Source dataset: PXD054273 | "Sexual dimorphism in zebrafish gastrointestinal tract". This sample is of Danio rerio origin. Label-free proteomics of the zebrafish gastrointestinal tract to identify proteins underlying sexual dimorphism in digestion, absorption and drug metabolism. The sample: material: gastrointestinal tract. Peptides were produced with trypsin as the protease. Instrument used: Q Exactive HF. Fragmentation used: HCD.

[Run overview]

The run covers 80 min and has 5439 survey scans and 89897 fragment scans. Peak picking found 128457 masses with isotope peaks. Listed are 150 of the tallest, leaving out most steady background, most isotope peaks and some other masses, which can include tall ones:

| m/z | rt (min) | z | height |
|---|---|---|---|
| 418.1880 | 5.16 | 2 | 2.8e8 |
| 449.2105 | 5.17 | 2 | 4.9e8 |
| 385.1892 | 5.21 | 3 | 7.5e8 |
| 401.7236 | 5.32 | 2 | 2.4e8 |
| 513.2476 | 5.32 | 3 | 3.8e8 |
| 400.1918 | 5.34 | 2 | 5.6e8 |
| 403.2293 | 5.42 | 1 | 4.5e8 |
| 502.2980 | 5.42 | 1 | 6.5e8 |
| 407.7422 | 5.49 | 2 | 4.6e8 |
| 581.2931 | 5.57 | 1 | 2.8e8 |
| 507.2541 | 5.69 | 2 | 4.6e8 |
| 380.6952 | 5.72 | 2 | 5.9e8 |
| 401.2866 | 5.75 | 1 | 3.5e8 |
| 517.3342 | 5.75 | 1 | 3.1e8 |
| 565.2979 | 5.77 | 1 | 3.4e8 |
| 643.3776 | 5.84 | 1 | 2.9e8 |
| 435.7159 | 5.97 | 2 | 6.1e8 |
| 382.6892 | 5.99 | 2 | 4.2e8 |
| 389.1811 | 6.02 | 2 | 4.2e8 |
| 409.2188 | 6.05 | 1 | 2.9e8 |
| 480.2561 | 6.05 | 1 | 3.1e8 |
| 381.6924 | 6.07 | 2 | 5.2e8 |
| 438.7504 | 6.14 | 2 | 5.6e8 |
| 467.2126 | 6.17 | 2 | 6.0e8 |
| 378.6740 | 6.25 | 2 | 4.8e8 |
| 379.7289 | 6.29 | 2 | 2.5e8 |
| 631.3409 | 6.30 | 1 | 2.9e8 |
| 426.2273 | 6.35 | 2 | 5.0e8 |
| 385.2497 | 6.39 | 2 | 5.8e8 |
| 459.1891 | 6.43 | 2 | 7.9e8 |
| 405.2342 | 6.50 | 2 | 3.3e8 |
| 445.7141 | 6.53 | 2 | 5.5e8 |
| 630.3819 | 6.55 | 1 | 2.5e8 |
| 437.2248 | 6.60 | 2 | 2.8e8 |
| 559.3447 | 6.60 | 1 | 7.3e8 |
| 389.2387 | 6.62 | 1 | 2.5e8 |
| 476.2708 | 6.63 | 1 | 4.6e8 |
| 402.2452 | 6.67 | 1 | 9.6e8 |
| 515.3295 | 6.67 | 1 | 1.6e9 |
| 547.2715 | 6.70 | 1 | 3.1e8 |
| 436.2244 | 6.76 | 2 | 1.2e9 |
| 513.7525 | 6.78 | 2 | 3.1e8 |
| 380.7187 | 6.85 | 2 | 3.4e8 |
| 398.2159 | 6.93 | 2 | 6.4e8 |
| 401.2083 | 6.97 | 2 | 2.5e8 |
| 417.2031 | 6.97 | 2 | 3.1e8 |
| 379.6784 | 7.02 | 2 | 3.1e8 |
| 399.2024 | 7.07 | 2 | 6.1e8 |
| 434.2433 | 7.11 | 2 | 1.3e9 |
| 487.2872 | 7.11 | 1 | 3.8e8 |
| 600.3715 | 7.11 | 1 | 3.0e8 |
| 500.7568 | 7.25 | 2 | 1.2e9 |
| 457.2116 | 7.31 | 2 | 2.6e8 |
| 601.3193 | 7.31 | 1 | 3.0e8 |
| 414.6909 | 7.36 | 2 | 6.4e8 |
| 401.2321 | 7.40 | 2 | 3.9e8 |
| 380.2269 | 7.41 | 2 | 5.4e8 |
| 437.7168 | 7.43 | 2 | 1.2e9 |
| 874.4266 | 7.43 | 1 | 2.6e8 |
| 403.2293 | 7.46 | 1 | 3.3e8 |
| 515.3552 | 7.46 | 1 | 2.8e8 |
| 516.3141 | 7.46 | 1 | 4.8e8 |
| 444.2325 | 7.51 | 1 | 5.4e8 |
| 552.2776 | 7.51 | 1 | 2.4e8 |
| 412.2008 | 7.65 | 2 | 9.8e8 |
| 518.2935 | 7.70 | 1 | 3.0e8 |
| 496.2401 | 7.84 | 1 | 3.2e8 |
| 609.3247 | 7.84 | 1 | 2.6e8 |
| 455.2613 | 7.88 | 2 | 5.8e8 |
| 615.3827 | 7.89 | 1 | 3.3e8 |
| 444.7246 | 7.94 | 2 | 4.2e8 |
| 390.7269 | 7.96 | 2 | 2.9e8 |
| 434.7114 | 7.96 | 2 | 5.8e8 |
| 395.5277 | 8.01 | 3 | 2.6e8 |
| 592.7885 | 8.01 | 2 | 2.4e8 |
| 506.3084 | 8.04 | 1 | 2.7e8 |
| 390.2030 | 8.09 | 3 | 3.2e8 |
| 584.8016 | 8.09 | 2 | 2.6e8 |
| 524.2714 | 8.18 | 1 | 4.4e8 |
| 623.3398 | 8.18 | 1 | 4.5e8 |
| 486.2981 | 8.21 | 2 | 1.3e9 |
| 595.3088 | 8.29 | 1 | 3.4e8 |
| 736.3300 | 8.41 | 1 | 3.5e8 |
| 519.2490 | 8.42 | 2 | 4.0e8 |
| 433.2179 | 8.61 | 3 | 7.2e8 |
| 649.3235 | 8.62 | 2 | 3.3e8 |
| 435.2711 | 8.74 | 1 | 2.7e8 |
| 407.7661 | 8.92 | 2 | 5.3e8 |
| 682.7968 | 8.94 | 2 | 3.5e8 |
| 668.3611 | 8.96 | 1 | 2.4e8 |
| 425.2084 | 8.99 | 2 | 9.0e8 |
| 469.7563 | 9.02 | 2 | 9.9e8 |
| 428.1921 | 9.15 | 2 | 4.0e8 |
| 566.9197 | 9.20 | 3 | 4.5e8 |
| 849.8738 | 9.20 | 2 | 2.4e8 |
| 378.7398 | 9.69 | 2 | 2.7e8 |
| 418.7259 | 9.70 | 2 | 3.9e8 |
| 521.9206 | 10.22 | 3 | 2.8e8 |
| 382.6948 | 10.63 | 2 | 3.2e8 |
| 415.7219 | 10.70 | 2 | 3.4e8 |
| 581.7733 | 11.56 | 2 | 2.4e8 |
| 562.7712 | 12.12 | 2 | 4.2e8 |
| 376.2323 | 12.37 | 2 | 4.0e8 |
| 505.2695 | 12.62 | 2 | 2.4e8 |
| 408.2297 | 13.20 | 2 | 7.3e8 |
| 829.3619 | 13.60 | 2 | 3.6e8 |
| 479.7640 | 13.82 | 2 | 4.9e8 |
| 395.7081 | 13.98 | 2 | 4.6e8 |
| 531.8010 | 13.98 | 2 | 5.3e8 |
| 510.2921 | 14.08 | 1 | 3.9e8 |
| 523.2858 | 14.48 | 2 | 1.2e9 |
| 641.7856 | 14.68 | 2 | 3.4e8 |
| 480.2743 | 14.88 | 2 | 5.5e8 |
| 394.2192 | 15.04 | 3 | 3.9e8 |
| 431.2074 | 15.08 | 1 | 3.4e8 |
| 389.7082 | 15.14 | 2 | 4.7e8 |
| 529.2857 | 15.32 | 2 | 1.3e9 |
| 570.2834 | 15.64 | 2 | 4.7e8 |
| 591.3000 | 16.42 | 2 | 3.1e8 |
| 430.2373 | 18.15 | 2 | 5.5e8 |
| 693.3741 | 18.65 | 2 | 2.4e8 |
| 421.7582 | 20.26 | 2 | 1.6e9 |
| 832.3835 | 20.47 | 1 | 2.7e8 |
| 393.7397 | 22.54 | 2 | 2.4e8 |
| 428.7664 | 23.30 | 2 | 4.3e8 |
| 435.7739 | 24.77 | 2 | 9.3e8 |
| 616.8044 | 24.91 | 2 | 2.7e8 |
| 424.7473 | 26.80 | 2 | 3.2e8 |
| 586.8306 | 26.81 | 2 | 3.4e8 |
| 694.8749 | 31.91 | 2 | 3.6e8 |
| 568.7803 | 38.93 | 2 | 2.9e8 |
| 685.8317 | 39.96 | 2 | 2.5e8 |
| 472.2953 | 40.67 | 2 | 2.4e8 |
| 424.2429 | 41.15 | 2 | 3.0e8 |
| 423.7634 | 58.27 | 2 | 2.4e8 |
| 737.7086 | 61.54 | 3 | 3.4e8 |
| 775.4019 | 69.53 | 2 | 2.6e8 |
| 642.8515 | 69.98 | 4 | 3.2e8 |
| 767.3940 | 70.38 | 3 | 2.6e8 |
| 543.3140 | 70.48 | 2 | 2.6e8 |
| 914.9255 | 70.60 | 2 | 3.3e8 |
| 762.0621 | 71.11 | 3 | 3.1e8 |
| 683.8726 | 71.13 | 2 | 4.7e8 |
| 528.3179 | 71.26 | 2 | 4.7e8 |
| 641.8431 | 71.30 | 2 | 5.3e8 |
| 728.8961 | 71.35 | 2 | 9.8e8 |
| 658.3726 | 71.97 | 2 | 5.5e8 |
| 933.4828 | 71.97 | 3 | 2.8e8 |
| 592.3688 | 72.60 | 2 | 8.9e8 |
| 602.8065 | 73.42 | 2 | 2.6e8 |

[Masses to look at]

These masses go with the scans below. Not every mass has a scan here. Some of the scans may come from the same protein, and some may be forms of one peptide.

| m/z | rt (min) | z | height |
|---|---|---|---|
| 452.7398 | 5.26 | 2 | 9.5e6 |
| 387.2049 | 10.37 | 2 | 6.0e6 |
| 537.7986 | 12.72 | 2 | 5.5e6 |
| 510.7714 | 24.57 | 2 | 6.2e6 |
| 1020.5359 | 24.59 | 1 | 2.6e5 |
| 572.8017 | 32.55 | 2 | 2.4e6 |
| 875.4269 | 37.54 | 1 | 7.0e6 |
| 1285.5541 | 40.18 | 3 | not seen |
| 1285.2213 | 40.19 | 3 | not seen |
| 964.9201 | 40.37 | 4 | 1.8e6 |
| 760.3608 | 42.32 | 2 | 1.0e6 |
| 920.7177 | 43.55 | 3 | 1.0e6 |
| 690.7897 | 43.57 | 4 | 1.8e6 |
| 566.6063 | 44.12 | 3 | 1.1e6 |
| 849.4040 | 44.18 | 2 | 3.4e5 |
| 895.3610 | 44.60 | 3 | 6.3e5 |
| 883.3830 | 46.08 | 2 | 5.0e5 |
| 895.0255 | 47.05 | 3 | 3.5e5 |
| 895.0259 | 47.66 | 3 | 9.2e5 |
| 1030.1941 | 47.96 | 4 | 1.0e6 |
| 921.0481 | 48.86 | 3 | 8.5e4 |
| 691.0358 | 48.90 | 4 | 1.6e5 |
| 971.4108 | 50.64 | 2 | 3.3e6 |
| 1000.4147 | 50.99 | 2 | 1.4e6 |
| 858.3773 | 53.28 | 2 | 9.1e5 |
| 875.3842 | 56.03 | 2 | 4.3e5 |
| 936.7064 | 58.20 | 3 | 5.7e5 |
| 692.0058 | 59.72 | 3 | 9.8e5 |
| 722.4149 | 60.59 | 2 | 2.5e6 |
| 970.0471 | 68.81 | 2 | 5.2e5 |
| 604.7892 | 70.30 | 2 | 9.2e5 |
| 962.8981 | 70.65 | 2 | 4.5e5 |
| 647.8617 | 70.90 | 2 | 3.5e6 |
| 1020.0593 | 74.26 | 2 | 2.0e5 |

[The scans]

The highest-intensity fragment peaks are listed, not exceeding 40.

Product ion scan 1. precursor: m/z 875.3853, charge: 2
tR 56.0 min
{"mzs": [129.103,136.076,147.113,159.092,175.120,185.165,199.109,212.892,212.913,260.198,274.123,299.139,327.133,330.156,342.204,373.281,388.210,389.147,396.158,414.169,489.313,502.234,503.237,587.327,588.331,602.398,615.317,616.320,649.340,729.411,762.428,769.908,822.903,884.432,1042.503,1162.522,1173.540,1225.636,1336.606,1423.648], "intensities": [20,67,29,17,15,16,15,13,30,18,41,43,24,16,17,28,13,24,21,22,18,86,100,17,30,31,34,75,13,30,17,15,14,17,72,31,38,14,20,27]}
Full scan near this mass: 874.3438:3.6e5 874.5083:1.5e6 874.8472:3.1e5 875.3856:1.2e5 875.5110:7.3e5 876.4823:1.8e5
Assignments:
imm. Y	136.076
y1	175.120
a2	299.139
b2	327.133
b3-18	396.158
b3	414.169
y7	884.432
y9	1042.503
y10	1173.540
y11	1336.606
y12	1423.648
Proposed peptide: YYSYMGTC[Carbamidomethyl]TYTLAR
Posterior probability: 90%
Other possibilities: none

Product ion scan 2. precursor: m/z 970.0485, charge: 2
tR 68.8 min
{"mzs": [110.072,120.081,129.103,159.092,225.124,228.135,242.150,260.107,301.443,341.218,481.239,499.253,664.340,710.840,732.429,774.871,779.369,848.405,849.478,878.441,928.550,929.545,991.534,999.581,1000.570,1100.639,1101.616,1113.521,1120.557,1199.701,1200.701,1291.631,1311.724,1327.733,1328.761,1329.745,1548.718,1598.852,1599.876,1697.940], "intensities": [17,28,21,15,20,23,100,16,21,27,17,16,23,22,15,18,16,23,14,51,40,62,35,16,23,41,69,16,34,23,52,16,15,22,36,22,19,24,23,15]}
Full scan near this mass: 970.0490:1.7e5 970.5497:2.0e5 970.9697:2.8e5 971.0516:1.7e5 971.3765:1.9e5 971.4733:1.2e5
Assignments: nothing assigned
Proposed peptide: no confident match

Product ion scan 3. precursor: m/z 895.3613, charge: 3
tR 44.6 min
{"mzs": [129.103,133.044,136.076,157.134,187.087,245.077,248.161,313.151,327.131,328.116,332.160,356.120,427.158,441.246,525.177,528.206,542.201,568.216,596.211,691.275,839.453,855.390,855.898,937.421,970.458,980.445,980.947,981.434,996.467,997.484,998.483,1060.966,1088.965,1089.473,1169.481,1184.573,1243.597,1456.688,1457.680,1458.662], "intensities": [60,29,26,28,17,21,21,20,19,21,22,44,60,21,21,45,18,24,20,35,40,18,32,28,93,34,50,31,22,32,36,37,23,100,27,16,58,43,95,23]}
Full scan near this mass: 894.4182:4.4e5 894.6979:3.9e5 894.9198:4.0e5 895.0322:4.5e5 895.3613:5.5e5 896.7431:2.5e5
Assignments:
y1-18	129.103
imm. C(cam)	133.044
imm. Y	136.076
b2	245.077
y2	248.161
b3-18	328.116
y7-18	855.390
y14^2	855.898
y15^2	937.421
y8	970.458
y16^2	980.947
y17^2	1060.966
y18^2	1089.473
y19^2	1169.481
y10-18	1243.597
Proposed peptide: EDTC[Carbamidomethyl]GC[Carbamidomethyl]SYN[Deamidated]GNYYKPGEEFYTK at M+1
Posterior probability: 75%
Other possibilities: EDTC[Carbamidomethyl]GC[Carbamidomethyl]SYNGN[Deamidated]YYKPGEEFYTK at M+1 (prob. 15%)

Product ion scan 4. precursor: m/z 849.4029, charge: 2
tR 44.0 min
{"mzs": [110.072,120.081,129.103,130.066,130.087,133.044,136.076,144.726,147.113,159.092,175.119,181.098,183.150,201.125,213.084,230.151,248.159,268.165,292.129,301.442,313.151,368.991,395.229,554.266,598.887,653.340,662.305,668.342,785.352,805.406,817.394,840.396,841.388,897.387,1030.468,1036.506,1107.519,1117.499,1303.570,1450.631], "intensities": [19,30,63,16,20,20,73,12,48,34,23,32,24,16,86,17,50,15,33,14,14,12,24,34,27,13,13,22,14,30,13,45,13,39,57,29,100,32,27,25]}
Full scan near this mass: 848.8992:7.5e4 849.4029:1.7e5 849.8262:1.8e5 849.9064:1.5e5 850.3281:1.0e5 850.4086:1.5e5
Assignments:
imm. F	120.081
y1-18	129.103
y1-17	130.087
imm. Y	136.076
y1	147.113
imm. W	159.092
y2-18	230.151
y2	248.159
y3	395.229
b5	662.305
y5	668.342
y7	840.396
b7-17	841.388
b9	1030.468
y9	1036.506
b10	1117.499
b11	1303.570
b12	1450.631
Proposed peptide: NNNYRPVGDSWFTK
Posterior probability: 99%
Other possibilities: none

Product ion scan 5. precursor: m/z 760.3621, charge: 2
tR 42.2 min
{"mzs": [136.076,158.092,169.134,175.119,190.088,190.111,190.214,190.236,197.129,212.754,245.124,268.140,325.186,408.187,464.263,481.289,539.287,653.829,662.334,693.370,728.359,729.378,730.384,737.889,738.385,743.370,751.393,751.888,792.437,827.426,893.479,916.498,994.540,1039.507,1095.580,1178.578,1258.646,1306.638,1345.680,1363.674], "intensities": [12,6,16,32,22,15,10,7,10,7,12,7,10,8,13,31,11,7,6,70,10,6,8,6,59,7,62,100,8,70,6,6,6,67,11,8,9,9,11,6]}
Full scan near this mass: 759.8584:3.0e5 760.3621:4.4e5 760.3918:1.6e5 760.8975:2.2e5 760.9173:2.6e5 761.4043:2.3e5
Assignments:
y1-17	158.092
y1	175.119
y6-17	743.370
y8	916.498
Proposed peptide: AC[Carbamidomethyl]QDQGVTLGQWR at M+1
Posterior probability: 50%
Other possibilities: none

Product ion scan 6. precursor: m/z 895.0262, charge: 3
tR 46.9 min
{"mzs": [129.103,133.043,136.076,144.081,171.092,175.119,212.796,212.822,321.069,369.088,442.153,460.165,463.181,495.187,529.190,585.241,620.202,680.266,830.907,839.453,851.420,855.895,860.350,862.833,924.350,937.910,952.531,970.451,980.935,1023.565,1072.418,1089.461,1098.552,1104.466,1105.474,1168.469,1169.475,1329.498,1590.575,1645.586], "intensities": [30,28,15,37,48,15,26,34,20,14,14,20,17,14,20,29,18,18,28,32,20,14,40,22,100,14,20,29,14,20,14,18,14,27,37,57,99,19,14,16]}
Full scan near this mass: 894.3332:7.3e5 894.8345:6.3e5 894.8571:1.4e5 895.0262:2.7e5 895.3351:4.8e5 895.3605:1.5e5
Assignments:
y1-18	129.103
imm. C(cam)	133.043
imm. Y	136.076
y14^2	855.895
y8	970.451
y16^2	980.935
y18^2	1089.461
y9	1098.552
y19^2	1169.475
Proposed peptide: EDTC[Carbamidomethyl]GC[Carbamidomethyl]SYN[Deamidated]GNYYKPGEEFYTK
Posterior probability: 70%
Other possibilities: EDTC[Carbamidomethyl]GC[Carbamidomethyl]SYNGN[Deamidated]YYKPGEEFYTK (prob. 15%)

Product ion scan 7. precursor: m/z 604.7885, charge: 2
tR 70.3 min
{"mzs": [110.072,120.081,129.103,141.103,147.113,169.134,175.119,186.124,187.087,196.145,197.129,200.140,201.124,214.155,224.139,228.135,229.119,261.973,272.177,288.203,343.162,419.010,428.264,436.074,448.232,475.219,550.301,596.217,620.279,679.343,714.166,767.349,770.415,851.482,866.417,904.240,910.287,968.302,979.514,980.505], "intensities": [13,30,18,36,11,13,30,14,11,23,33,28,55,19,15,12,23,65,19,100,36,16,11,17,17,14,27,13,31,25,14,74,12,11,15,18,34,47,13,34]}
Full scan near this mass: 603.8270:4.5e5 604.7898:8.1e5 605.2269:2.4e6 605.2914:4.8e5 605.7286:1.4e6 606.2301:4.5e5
Assignments:
imm. F	120.081
y1	175.119
a2	201.124
b2	229.119
b3	343.162
y3	448.232
y5	620.279
y6	767.349
y7	866.417
Proposed peptide: DLNVFGDSWR
Posterior probability: 99%
Other possibilities: none

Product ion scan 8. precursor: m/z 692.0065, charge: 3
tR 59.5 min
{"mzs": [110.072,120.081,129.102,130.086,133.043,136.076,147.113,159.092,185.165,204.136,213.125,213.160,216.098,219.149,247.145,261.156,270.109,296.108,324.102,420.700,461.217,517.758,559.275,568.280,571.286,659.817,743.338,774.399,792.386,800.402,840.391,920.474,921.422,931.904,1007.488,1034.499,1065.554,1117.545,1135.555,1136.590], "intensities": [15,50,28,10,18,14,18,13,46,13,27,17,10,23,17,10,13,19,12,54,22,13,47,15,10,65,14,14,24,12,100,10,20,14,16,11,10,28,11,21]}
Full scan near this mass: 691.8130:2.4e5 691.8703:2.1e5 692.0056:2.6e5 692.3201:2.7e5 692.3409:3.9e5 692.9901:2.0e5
Assignments:
imm. H	110.072
imm. F	120.081
y1-18	129.102
y1-17	130.086
imm. Y	136.076
y1	147.113
y2	261.156
PGD internal	270.109
y7^2	420.700
b8^2	461.217
b9^2	517.758
b10-18^2	559.275
b10^2	568.280
y4	571.286
y6	743.338
b7	792.386
y7	840.391
b8	921.422
b9	1034.499
b10-18	1117.545
b10	1135.555
Proposed peptide: FDGVHHVEITVPGDYFNK
Posterior probability: 99%
Other possibilities: none

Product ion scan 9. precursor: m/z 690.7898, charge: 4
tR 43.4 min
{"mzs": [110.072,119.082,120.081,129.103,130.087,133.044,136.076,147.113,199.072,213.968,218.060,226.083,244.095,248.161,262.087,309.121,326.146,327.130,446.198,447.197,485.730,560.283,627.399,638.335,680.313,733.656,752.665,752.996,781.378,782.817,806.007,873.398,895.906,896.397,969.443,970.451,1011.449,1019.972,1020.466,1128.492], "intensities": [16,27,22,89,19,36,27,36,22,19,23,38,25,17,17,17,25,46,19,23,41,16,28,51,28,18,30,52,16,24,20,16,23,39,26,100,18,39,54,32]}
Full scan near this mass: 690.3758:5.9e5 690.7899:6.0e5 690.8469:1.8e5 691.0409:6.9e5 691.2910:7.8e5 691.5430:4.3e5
Assignments:
imm. H	110.072
imm. F	120.081
y1-18	129.103
y1-17	130.087
imm. C(cam)	133.044
imm. Y	136.076
y1	147.113
C[Carbamidomethyl]G internal	218.060
b2-18	226.083
b2	244.095
y2	248.161
TC[Carbamidomethyl] internal	262.087
b3-18	327.130
y8^2	485.730
y16^3	680.313
y17^3	733.656
y18^3	752.665
y18^3 iso1	752.996
y12^2	781.378
y19^3	806.007
y7	873.398
y14^2	895.906
y15^2	969.443
y8	970.451
y16-17^2	1011.449
y16^2	1019.972
y16^2 iso1	1020.466
y18^2	1128.492
Proposed peptide: ENTC[Carbamidomethyl]GC[Carbamidomethyl]TFNDHYYKPGEEFYTK
Posterior probability: 99%
Other possibilities: none

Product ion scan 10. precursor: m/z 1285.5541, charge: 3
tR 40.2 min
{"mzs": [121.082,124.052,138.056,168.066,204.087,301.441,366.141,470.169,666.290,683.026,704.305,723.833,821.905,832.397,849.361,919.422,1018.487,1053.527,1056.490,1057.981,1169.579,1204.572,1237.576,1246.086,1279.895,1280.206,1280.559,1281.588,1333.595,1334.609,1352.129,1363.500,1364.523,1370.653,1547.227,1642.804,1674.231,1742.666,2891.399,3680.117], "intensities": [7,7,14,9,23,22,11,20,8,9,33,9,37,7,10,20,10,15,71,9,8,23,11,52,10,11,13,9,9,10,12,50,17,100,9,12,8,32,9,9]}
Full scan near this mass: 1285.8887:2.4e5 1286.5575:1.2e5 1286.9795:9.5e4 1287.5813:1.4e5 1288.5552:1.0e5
Assignments:
PPC[Carbamidomethyl]D internal	470.169
PPC[Carbamidomethyl]DPV internal	666.290
y6	704.305
y15^2	821.905
y7	832.397
y8	919.422
y9	1018.487
y19^2	1056.490
y11	1204.572
y23-17^2	1237.576
y23^2	1246.086
y12	1333.595
y12 iso1	1334.609
y25^2	1352.129
b12	1363.500
y15	1642.804
b16	1742.666
Proposed peptide: TDDDEDATC[Carbamidomethyl]KPDPGPQPPC[Carbamidomethyl]DPVLEGEVSKPENC[Carbamidomethyl]GK at M+1
Posterior probability: 90%
Other possibilities: none

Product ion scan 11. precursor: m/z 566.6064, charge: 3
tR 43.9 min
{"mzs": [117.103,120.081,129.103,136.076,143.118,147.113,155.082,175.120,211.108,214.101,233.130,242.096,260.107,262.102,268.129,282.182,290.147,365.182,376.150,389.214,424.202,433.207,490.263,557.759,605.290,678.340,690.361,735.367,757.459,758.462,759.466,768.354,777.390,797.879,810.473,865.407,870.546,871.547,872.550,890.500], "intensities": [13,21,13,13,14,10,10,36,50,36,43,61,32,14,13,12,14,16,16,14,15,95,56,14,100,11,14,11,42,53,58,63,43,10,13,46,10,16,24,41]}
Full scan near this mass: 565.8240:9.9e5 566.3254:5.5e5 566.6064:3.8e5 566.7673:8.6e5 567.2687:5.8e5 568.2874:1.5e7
Assignments:
imm. F	120.081
y1-18	129.103
imm. Y	136.076
y1	147.113
y11^2	678.340
y12^2	735.367
Proposed peptide: NNNYRPVGDSWFTK
Posterior probability: 60%
Other possibilities: none

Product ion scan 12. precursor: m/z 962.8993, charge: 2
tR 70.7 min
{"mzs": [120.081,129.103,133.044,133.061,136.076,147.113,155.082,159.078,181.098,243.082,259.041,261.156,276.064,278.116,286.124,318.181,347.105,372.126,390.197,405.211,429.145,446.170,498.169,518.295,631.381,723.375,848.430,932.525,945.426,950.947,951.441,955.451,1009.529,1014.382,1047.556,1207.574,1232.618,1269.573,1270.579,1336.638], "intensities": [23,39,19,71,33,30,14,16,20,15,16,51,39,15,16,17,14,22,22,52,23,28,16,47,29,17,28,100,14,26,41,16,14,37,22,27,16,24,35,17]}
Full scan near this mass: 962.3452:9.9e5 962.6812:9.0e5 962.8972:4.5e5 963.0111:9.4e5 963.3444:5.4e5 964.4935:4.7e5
Assignments:
imm. F	120.081
y1-18	129.103
imm. C(cam)	133.044
y1	147.113
PG internal	155.082
b2	243.082
y2	261.156
C[Carbamidomethyl]D internal	276.064
y3	318.181
EGC[Carbamidomethyl] internal	347.105
b3	372.126
y4	405.211
b4	429.145
VEGC[Carbamidomethyl] internal	446.170
y5	518.295
y6	631.381
y9	932.525
y10	1047.556
y11	1207.574
y12	1336.638
Proposed peptide: C[Pyro-carbamidomethyl]VEGC[Carbamidomethyl]EC[Carbamidomethyl]DPGFILSGNK
Posterior probability: 75%
Other possibilities: none

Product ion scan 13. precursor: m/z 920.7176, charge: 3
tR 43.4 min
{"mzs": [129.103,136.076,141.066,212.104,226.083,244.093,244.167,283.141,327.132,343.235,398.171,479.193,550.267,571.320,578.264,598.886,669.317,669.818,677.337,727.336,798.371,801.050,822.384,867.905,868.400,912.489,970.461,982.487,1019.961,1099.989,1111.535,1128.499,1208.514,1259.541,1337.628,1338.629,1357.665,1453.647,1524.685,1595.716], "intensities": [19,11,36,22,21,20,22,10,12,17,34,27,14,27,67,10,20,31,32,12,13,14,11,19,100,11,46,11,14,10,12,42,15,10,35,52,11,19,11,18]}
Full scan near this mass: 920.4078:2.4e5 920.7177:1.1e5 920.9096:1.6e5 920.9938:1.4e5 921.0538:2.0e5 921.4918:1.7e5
Same neutral mass as scan 9, at another charge and at about the same time. The peaks in common include scan 9's b2, y8 and y18^2.
Assignments:
y1-18	129.103
imm. Y	136.076
b2-18	226.083
b2	244.093
b3-18	327.132
y6-18	798.371
y8	970.461
y17^2	1099.989
y18^2	1128.499
y19^2	1208.514
Proposed peptide: ENTC[Carbamidomethyl]GC[Carbamidomethyl]TFNDHYYKPGEEFYTK
Posterior probability: 90%
Other possibilities: none

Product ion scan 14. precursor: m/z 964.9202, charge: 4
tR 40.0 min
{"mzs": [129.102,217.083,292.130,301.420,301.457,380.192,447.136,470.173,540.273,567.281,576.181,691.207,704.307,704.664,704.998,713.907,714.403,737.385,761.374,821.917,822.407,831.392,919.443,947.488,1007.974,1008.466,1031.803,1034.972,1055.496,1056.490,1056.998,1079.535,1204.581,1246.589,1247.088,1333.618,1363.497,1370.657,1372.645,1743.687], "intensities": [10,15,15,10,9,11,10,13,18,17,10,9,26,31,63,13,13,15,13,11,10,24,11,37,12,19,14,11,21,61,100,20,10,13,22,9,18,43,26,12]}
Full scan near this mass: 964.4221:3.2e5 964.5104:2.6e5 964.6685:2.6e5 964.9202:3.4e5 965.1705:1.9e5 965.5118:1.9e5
Assignments:
y1-18	129.102
b2	217.083
PGPQ internal	380.192
b4	447.136
PPC[Carbamidomethyl]D internal	470.173
b5	576.181
b6	691.207
y6	704.307
y19^3	704.664
y19^3 iso1	704.998
y15^2	821.917
y8	919.443
y18^2	1007.974
y19^2	1056.490
y19^2 iso1	1056.998
y11	1204.581
y12	1333.618
b12	1363.497
Proposed peptide: TDDDEDATC[Carbamidomethyl]KPDPGPQPPC[Carbamidomethyl]DPVLEGEVSKPENC[Carbamidomethyl]GK at M+3
Posterior probability: 85%
Other possibilities: none

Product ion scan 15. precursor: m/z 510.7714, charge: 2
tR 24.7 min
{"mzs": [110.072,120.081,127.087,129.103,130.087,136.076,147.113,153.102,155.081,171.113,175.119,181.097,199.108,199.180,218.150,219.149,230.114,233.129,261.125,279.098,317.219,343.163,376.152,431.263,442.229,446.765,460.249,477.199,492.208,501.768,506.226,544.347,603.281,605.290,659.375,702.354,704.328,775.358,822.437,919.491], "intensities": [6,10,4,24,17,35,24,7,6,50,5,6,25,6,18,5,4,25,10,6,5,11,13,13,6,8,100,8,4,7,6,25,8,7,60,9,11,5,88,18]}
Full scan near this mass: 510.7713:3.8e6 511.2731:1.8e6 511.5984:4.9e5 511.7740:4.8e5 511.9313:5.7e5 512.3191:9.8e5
Assignments:
y1-18	129.103
y1-17	130.087
imm. Y	136.076
y1	147.113
a2	171.113
b2-18	181.097
b2	199.108
y2	218.150
PY-28 internal	233.129
PY internal	261.125
YD internal	279.098
y3	317.219
DIN internal	343.163
PYD internal	376.152
y4	431.263
DINV internal	442.229
y8^2	460.249
b4	477.199
p-18^2	501.768
YDIN internal	506.226
y5	544.347
PYDIN internal	603.281
y6	659.375
b6	704.328
y7	822.437
y8	919.491
Proposed peptide: TPYDINVAK
Posterior probability: 99%
Other possibilities: none

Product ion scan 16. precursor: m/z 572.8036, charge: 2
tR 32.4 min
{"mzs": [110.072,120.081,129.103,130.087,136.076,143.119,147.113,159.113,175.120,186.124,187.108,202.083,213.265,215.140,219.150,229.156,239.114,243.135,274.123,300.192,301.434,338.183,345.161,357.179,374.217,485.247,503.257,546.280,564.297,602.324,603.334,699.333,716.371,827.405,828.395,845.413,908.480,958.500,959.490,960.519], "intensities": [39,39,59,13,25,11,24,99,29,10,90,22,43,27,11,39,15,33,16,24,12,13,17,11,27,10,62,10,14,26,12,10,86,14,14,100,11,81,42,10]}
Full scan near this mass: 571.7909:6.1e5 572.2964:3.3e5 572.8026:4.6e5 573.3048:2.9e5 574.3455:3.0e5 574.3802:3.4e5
Assignments:
a2	159.113
y1	175.120
b2	187.108
IE-28 internal	215.140
IE internal	243.135
b3	300.192
IEN internal	357.179
y4	374.217
y5-18	485.247
y5	503.257
p-17^2	564.297
y6	602.324
y7-17	699.333
y7	716.371
y8-18	827.405
y8-17	828.395
y8	845.413
y9	958.500
Proposed peptide: SVIENVEAAGR
Posterior probability: 99%
Other possibilities: none

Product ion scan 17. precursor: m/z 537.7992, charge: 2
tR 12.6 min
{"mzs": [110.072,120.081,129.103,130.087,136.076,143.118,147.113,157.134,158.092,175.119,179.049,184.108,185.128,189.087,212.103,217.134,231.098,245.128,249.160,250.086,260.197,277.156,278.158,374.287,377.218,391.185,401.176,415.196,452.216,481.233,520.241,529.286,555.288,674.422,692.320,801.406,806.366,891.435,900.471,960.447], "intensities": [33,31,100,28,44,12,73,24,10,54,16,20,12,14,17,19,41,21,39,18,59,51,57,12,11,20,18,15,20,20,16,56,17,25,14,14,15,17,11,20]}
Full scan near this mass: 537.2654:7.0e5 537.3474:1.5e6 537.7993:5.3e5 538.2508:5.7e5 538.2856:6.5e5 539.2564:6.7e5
Assignments:
y1-17	158.092
y1	175.119
b3	401.176
p-17^2	529.286
y6	674.422
b7	801.406
b8	900.471
Proposed peptide: REDVITSVR
Posterior probability: 45%
Other possibilities: none

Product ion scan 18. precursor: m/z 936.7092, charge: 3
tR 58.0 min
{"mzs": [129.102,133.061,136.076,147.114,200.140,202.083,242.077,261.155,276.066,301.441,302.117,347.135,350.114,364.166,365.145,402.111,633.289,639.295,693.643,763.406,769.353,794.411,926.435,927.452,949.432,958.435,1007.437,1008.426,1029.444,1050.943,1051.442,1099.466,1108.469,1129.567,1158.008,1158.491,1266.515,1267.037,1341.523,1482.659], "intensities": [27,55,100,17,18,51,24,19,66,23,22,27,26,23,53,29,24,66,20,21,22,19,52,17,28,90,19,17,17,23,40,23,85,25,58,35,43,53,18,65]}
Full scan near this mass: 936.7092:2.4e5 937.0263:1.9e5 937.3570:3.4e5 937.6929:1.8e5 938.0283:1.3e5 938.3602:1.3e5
Assignments:
y1-18	129.102
imm. Y	136.076
y1	147.114
b2	276.066
y3-17	347.135
y3	364.166
y6	769.353
y17^2	1007.437
y18^2	1050.943
y18^2 iso1	1051.442
y19-18^2	1099.466
y19^2	1108.469
y20^2	1158.008
y22^2	1266.515
y12	1482.659
Proposed peptide: DC[Carbamidomethyl]GC[Carbamidomethyl]VDSSGSYHPVDESWYLEGC[Carbamidomethyl]K at M+1
Posterior probability: 90%
Other possibilities: none

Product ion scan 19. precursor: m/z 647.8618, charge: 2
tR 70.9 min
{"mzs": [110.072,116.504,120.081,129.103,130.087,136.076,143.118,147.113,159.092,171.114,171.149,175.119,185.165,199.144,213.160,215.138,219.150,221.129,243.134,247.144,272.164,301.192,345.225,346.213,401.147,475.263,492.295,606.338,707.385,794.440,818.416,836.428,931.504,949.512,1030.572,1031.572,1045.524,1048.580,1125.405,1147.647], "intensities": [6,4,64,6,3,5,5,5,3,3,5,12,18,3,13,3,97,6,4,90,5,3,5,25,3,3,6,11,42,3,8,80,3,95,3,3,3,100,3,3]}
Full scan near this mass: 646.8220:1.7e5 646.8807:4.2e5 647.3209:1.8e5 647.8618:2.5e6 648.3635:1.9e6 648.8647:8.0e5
Assignments:
imm. F	120.081
GL-28 internal	143.118
GL internal	171.114
VV-28 internal	171.149
y1	175.119
VL-28 internal	185.165
VV internal	199.144
VL internal	213.160
LE-28 internal	215.138
a2	219.150
LE internal	243.134
b2	247.144
y3	345.225
b3	346.213
y8^2	475.263
y4	492.295
y5	606.338
y6	707.385
y7-18	818.416
y7	836.428
y8-18	931.504
y8	949.512
y9-18	1030.572
y9-18 iso1	1031.572
y9	1048.580
y10	1147.647
Proposed peptide: FVVLETNFGLR
Posterior probability: 99%
Other possibilities: none

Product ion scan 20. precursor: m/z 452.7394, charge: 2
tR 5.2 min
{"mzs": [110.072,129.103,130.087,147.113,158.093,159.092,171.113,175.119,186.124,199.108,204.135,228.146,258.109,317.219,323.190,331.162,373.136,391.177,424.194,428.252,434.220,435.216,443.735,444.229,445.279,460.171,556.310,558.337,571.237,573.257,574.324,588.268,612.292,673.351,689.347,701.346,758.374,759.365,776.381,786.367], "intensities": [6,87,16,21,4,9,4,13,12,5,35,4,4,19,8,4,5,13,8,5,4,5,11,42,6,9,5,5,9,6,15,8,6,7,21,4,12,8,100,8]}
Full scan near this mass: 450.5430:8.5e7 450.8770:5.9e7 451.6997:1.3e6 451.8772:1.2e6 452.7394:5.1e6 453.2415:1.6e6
Assignments:
y1-18	129.103
y1-17	130.087
y1	147.113
LG internal	171.113
y2-18	186.124
b2-17	199.108
y2	204.135
EQ internal	258.109
y3	317.219
b3	331.162
DEQ internal	373.136
y4-17	428.252
p-18^2	443.735
p-17^2	444.229
y4	445.279
SDEQ internal	460.171
y5-18	556.310
b5-17	571.237
y5	574.324
b5	588.268
a6	673.351
y6	689.347
b6	701.346
b7	758.374
y7	776.381
Proposed peptide: KSDEQLGK
Posterior probability: 99%
Other possibilities: none

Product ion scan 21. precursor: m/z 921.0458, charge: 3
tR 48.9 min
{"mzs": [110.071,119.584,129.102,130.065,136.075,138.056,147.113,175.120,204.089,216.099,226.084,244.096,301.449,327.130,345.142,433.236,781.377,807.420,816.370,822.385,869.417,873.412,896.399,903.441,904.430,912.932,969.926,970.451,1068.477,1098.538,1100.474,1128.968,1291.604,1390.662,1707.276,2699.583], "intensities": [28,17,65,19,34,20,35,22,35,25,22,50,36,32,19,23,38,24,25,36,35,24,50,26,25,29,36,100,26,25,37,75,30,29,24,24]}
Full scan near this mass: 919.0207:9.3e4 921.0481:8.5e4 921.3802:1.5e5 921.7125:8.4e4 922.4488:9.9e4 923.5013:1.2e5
Against scan 13, this peptide measures about 0.98 Da heavier. The peaks in common include scan 13's b2 and y8. Shifted by that mass, divided by the ion's charge: that scan's y17^2 to 1100.474, y18^2 to 1128.968.
Assignments:
imm. H	110.071
y1-18	129.102
imm. Y	136.075
y1	147.113
a2	216.099
b2-18	226.084
b2	244.096
b3-18	327.130
b3	345.142
y12^2	781.377
y6	816.370
y7	873.412
y14^2	896.399
y15^2	969.926
y8	970.451
y9	1098.538
y17^2	1100.474
y18^2	1128.968
Proposed peptide: ENTC[Carbamidomethyl]GC[Carbamidomethyl]TFN[Deamidated]DHYYKPGEEFYTK
Posterior probability: 95%
Other possibilities: none

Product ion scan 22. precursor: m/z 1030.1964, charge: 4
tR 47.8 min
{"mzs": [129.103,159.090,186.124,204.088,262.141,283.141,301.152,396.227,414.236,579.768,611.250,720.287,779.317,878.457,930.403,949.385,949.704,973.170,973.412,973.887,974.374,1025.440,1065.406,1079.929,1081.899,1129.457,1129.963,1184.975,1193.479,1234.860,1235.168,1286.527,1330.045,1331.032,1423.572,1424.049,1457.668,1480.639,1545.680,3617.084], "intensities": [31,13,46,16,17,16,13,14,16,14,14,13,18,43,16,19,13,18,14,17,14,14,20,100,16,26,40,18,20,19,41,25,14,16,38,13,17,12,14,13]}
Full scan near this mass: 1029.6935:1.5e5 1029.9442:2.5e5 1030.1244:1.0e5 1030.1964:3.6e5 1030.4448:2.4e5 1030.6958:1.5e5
Assignments:
y1-18	129.103
imm. W	159.090
GK internal	186.124
y2	262.141
DGK internal	301.152
b4-18	396.227
b4	414.236
b11^2	579.768
y16^3	611.250
y19^3	720.287
y6	779.317
y17^2	973.887
p-17^4	1025.440
y10	1065.406
y19^2	1079.929
y20^2	1129.457
y20^2 iso1	1129.963
y21-17^2	1184.975
y21^2	1193.479
y33^3	1234.860
y22^2	1286.527
y23^2	1330.045
b14	1457.668
b28-18^2	1545.680
Proposed peptide: LDGKPTDSTNELGESWQVPDDRPDC[Carbamidomethyl]THGGGDIEC[Carbamidomethyl]DDK at M+2
Posterior probability: 90%
Other possibilities: none

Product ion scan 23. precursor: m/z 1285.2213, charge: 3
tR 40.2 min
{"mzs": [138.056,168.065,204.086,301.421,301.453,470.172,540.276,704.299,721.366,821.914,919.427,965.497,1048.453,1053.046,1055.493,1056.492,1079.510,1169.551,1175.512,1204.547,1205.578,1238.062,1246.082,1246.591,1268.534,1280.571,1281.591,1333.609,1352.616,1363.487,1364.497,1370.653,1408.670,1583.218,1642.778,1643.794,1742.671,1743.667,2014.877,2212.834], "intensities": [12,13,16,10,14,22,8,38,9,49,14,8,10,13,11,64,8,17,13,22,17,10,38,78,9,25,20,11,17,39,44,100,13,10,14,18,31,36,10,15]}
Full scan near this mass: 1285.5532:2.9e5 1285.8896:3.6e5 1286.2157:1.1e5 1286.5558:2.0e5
Assignments:
y6	704.299
y15^2	821.914
y8	919.427
y19^2	1056.492
y11	1204.547
y23^2	1246.082
y23^2 iso1	1246.591
y12	1333.609
b12	1363.487
b12 iso1	1364.497
b16	1742.671
b16 iso1	1743.667
Proposed peptide: TDDDEDATC[Carbamidomethyl]KPDPGPQPPC[Carbamidomethyl]DPVLEGEVSKPENC[Carbamidomethyl]GK
Posterior probability: 60%
Other possibilities: none

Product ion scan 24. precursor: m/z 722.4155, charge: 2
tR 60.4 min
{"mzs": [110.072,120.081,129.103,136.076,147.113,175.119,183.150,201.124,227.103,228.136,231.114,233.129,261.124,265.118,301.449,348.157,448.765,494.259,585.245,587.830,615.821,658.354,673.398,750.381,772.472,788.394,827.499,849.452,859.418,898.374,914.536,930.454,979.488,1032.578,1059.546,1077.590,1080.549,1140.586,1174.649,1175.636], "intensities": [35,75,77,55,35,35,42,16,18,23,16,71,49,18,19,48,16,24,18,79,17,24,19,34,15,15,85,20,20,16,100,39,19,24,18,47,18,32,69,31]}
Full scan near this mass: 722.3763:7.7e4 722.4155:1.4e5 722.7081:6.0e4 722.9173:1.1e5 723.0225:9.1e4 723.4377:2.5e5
Assignments:
a2	129.103
imm. Y	136.076
y1	147.113
PYS internal	348.157
y9-18^2	448.765
y11^2	587.830
y8	827.499
y9	914.536
y10	1077.590
y11	1174.649
Proposed peptide: VGLPYSPVQGVSIK
Posterior probability: 90%
Other possibilities: none
Apparently also in the isolation window: GSGHM[Oxidation]VPTDKPIAAFTMFSR (3+, m/z 722.69): y1 175.119, b6 585.245, y7 859.418, b9 898.374, y8 930.454, y10 1140.586

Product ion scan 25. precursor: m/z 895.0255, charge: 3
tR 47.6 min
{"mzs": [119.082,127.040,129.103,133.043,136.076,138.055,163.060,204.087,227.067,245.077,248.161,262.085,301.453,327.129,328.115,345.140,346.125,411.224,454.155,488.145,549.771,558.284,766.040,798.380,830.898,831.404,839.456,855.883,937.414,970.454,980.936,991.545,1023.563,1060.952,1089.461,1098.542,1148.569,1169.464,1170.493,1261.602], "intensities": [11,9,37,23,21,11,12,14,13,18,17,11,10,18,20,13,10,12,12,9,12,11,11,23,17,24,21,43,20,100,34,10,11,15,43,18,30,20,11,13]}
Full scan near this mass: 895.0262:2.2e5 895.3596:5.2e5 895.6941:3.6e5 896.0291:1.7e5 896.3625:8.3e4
Assignments:
y1-18	129.103
imm. C(cam)	133.043
imm. Y	136.076
b2-18	227.067
b2	245.077
y2	248.161
TC[Carbamidomethyl] internal	262.085
b3-18	328.115
b3	346.125
y3	411.224
b4-18	488.145
y9^2	549.771
y4	558.284
y13^2	798.380
y14^2	855.883
y15^2	937.414
y8	970.454
y16^2	980.936
y17^2	1060.952
y18^2	1089.461
y9	1098.542
y19^2	1169.464
y10	1261.602
Proposed peptide: EDTC[Carbamidomethyl]GC[Carbamidomethyl]SYN[Deamidated]GNYYKPGEEFYTK
Posterior probability: 95%
Other possibilities: none

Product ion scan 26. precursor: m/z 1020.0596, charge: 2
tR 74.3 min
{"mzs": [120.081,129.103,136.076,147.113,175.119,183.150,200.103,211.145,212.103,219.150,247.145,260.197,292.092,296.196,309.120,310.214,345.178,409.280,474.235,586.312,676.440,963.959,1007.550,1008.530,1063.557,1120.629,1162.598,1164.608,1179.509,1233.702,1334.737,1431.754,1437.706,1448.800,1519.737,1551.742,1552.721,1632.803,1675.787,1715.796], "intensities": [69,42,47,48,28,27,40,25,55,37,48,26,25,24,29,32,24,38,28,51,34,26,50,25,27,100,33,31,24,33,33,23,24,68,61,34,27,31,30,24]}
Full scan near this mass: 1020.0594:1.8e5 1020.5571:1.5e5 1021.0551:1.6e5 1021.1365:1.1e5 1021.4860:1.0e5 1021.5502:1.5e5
Assignments:
imm. F	120.081
y1-18	129.103
y1	147.113
a2	219.150
b2	247.145
TSGV internal	345.178
b5-18	474.235
y6	676.440
y9	1007.550
y10	1120.629
y11	1233.702
y13	1448.800
Proposed peptide: VFTSGVNTILDTDFGLIVK
Posterior probability: 90%
Other possibilities: none

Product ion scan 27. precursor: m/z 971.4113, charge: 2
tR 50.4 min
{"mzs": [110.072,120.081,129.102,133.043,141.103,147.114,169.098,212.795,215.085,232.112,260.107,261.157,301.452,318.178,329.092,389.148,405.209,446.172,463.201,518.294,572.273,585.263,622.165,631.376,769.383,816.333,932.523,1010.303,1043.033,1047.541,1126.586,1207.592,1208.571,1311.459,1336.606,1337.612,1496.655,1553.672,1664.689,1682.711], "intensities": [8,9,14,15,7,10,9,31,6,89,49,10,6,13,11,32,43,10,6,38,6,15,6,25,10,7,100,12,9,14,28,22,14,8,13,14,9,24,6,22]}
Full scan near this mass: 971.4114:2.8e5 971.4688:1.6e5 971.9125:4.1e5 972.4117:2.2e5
Assignments:
imm. F	120.081
y1-18	129.102
a1	133.043
y1	147.114
a2	232.112
b2	260.107
y2	261.157
y3	318.178
b3	389.148
y4	405.209
b4	446.172
y5	518.294
y6	631.376
y9	932.523
b8	1010.303
y10	1047.541
y11	1207.592
b11	1311.459
y12	1336.606
y12 iso1	1337.612
y13	1496.655
y14	1553.672
y15-18	1664.689
y15	1682.711
Proposed peptide: C[Carbamidomethyl]VEGC[Carbamidomethyl]EC[Carbamidomethyl]DPGFILSGNK
Posterior probability: 99%
Other possibilities: none

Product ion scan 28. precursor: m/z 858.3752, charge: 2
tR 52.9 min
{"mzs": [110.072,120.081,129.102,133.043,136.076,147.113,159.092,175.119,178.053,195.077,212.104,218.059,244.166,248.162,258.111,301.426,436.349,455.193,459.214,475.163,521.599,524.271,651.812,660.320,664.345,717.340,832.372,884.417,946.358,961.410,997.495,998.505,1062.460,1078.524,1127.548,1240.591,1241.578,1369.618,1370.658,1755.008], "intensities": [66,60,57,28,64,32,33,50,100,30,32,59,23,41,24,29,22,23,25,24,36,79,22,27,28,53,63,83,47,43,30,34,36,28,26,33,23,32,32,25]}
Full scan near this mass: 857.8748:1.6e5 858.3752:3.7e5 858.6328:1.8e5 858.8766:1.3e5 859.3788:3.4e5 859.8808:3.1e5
Assignments:
imm. F	120.081
y1-18	129.102
imm. C(cam)	133.043
y1	147.113
b2	218.059
y2	248.162
b4	475.163
y4	524.271
y7	884.417
y8	997.495
y8 iso1	998.505
y10	1240.591
y11	1369.618
Proposed peptide: GC[Carbamidomethyl]QENEIC[Carbamidomethyl]TVFETK at M+1
Posterior probability: 99%
Other possibilities: none

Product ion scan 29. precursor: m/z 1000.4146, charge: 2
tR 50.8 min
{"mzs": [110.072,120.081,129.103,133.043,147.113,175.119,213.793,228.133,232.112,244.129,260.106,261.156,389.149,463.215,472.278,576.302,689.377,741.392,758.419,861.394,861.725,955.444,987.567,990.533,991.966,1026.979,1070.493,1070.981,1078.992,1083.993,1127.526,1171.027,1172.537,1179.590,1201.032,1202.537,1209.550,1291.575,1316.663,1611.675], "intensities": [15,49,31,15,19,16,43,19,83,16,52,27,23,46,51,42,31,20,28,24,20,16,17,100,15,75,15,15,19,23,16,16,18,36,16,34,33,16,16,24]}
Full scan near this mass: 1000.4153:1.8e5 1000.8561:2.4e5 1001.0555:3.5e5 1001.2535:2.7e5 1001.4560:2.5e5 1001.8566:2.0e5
Assignments:
imm. F	120.081
y1-18	129.103
a1	133.043
y1	147.113
a2	232.112
y2-17	244.129
b2	260.106
y2	261.156
b3	389.149
y4	463.215
y5	576.302
y6	689.377
y9	990.533
y14	1611.675
Proposed peptide: C[Carbamidomethyl]VEGC[Carbamidomethyl]EC[Carbamidomethyl]DPGFILSDNK
Posterior probability: 99%
Other possibilities: none

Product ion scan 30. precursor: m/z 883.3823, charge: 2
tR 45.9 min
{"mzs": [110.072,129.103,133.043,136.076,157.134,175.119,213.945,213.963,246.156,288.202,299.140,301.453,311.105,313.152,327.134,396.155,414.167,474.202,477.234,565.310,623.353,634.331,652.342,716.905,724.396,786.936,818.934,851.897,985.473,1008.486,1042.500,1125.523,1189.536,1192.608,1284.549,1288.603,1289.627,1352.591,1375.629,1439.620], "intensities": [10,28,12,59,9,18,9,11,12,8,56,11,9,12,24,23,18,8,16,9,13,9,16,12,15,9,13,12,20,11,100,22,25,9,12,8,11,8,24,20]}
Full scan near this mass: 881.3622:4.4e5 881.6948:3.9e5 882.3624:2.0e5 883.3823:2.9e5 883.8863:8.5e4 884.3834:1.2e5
Against scan 1, the neutral mass is about 15.99 Da heavier. The peaks in common include that scan's b2, b3, y1 and y9. Moved by the same mass: scan 1's y10 to 1189.536, y11 to 1352.591, y12 to 1439.620.
Assignments:
imm. C(cam)	133.043
imm. Y	136.076
y1	175.119
y2	246.156
a2	299.140
YM[Oxidation] internal	311.105
b2	327.134
b3-18	396.155
b3	414.167
y5	623.353
y6	724.396
y8	985.473
y9	1042.500
y10	1189.536
y11-64	1288.603
y11	1352.591
y12-64	1375.629
y12	1439.620
Proposed peptide: YYSYM[Oxidation]GTC[Carbamidomethyl]TYTLAR
Posterior probability: 99%
Other possibilities: none

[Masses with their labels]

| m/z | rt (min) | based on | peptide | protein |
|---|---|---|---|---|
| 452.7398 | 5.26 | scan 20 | KSDEQLGK | aqp8a.2 |
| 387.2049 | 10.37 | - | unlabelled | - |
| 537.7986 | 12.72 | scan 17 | REDVITSVR (only a guess) | tomm5, if the peptide is right |
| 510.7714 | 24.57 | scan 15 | TPYDINVAK | zanl |
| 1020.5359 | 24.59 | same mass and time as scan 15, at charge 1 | TPYDINVAK | zanl |
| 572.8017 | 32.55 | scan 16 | SVIENVEAAGR | aqp8a.2 |
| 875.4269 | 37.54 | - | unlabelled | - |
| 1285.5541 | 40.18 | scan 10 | TDDDEDATC[Carbamidomethyl]KPDPGPQPPC[Carbamidomethyl]DPVLEGEVSKPENC[Carbamidomethyl]GK at M+1 | zanl |
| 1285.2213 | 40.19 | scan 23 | TDDDEDATC[Carbamidomethyl]KPDPGPQPPC[Carbamidomethyl]DPVLEGEVSKPENC[Carbamidomethyl]GK (uncertain) | zanl, if the peptide is right |
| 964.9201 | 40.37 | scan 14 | TDDDEDATC[Carbamidomethyl]KPDPGPQPPC[Carbamidomethyl]DPVLEGEVSKPENC[Carbamidomethyl]GK at M+3 | zanl |
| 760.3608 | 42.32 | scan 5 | AC[Carbamidomethyl]QDQGVTLGQWR at M+1 (only a guess) | zanl, if the peptide is right |
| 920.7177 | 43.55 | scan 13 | ENTC[Carbamidomethyl]GC[Carbamidomethyl]TFNDHYYKPGEEFYTK | zanl |
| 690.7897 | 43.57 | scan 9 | ENTC[Carbamidomethyl]GC[Carbamidomethyl]TFNDHYYKPGEEFYTK | zanl |
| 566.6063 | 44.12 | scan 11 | NNNYRPVGDSWFTK (uncertain) | zanl, if the peptide is right |
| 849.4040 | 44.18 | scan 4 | NNNYRPVGDSWFTK | zanl |
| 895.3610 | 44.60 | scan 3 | EDTC[Carbamidomethyl]GC[Carbamidomethyl]SYN[Deamidated]GNYYKPGEEFYTK at M+1 (uncertain) | zanl |
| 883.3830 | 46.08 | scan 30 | YYSYM[Oxidation]GTC[Carbamidomethyl]TYTLAR | zanl |
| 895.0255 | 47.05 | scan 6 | EDTC[Carbamidomethyl]GC[Carbamidomethyl]SYN[Deamidated]GNYYKPGEEFYTK (site uncertain) | zanl |
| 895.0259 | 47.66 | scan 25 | EDTC[Carbamidomethyl]GC[Carbamidomethyl]SYN[Deamidated]GNYYKPGEEFYTK | zanl |
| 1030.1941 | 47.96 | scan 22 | LDGKPTDSTNELGESWQVPDDRPDC[Carbamidomethyl]THGGGDIEC[Carbamidomethyl]DDK at M+2 | zanl |
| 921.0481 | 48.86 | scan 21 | ENTC[Carbamidomethyl]GC[Carbamidomethyl]TFN[Deamidated]DHYYKPGEEFYTK | zanl |
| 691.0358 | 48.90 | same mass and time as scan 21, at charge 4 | ENTC[Carbamidomethyl]GC[Carbamidomethyl]TFN[Deamidated]DHYYKPGEEFYTK | zanl |
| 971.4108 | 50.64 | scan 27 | C[Carbamidomethyl]VEGC[Carbamidomethyl]EC[Carbamidomethyl]DPGFILSGNK | zanl |
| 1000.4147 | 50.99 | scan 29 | C[Carbamidomethyl]VEGC[Carbamidomethyl]EC[Carbamidomethyl]DPGFILSDNK | zanl |
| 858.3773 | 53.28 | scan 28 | GC[Carbamidomethyl]QENEIC[Carbamidomethyl]TVFETK at M+1 | zanl |
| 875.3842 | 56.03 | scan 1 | YYSYMGTC[Carbamidomethyl]TYTLAR | zanl |
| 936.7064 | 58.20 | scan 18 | DC[Carbamidomethyl]GC[Carbamidomethyl]VDSSGSYHPVDESWYLEGC[Carbamidomethyl]K at M+1 | zanl |
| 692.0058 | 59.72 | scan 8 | FDGVHHVEITVPGDYFNK | zanl |
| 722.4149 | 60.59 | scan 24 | VGLPYSPVQGVSIK | zanl |
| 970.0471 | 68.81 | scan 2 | unlabelled | - |
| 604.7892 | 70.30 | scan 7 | DLNVFGDSWR | zanl |
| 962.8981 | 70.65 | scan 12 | C[Pyro-carbamidomethyl]VEGC[Carbamidomethyl]EC[Carbamidomethyl]DPGFILSGNK (uncertain) | zanl, if the peptide is right |
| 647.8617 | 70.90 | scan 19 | FVVLETNFGLR | zanl |
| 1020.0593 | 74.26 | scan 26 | VFTSGVNTILDTDFGLIVK | zanl |

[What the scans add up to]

- Scans 1, 3, 4, 6, 7, 8, 9, 10, 13, 14, 15, 18, 19, 21, 22, 24, 25, 26, 27, 28, 29 and 30: 16 peptides of Zonadhesin, like isoform X1 (zanl, A0AC58FX22). These scans cover residues 1422-1438, 1937-1958, 2016-2029, 2167-2201, 2815-2836, 3178-3194, 3200-3223, 3366-3376, 3415-3451, 3591-3604, 3733-3741, 3744-3780, 4120-4133, 4194-4203 and 4417-4430 of its 4556 residues. Scans 5, 11, 12 and 23 may belong here too.
- Scans 16 and 20: 2 peptides of Aquaporin-8a.2 (aqp8a.2, A1L2B1). These scans cover residues 53-63 and 147-154 of its 257 residues.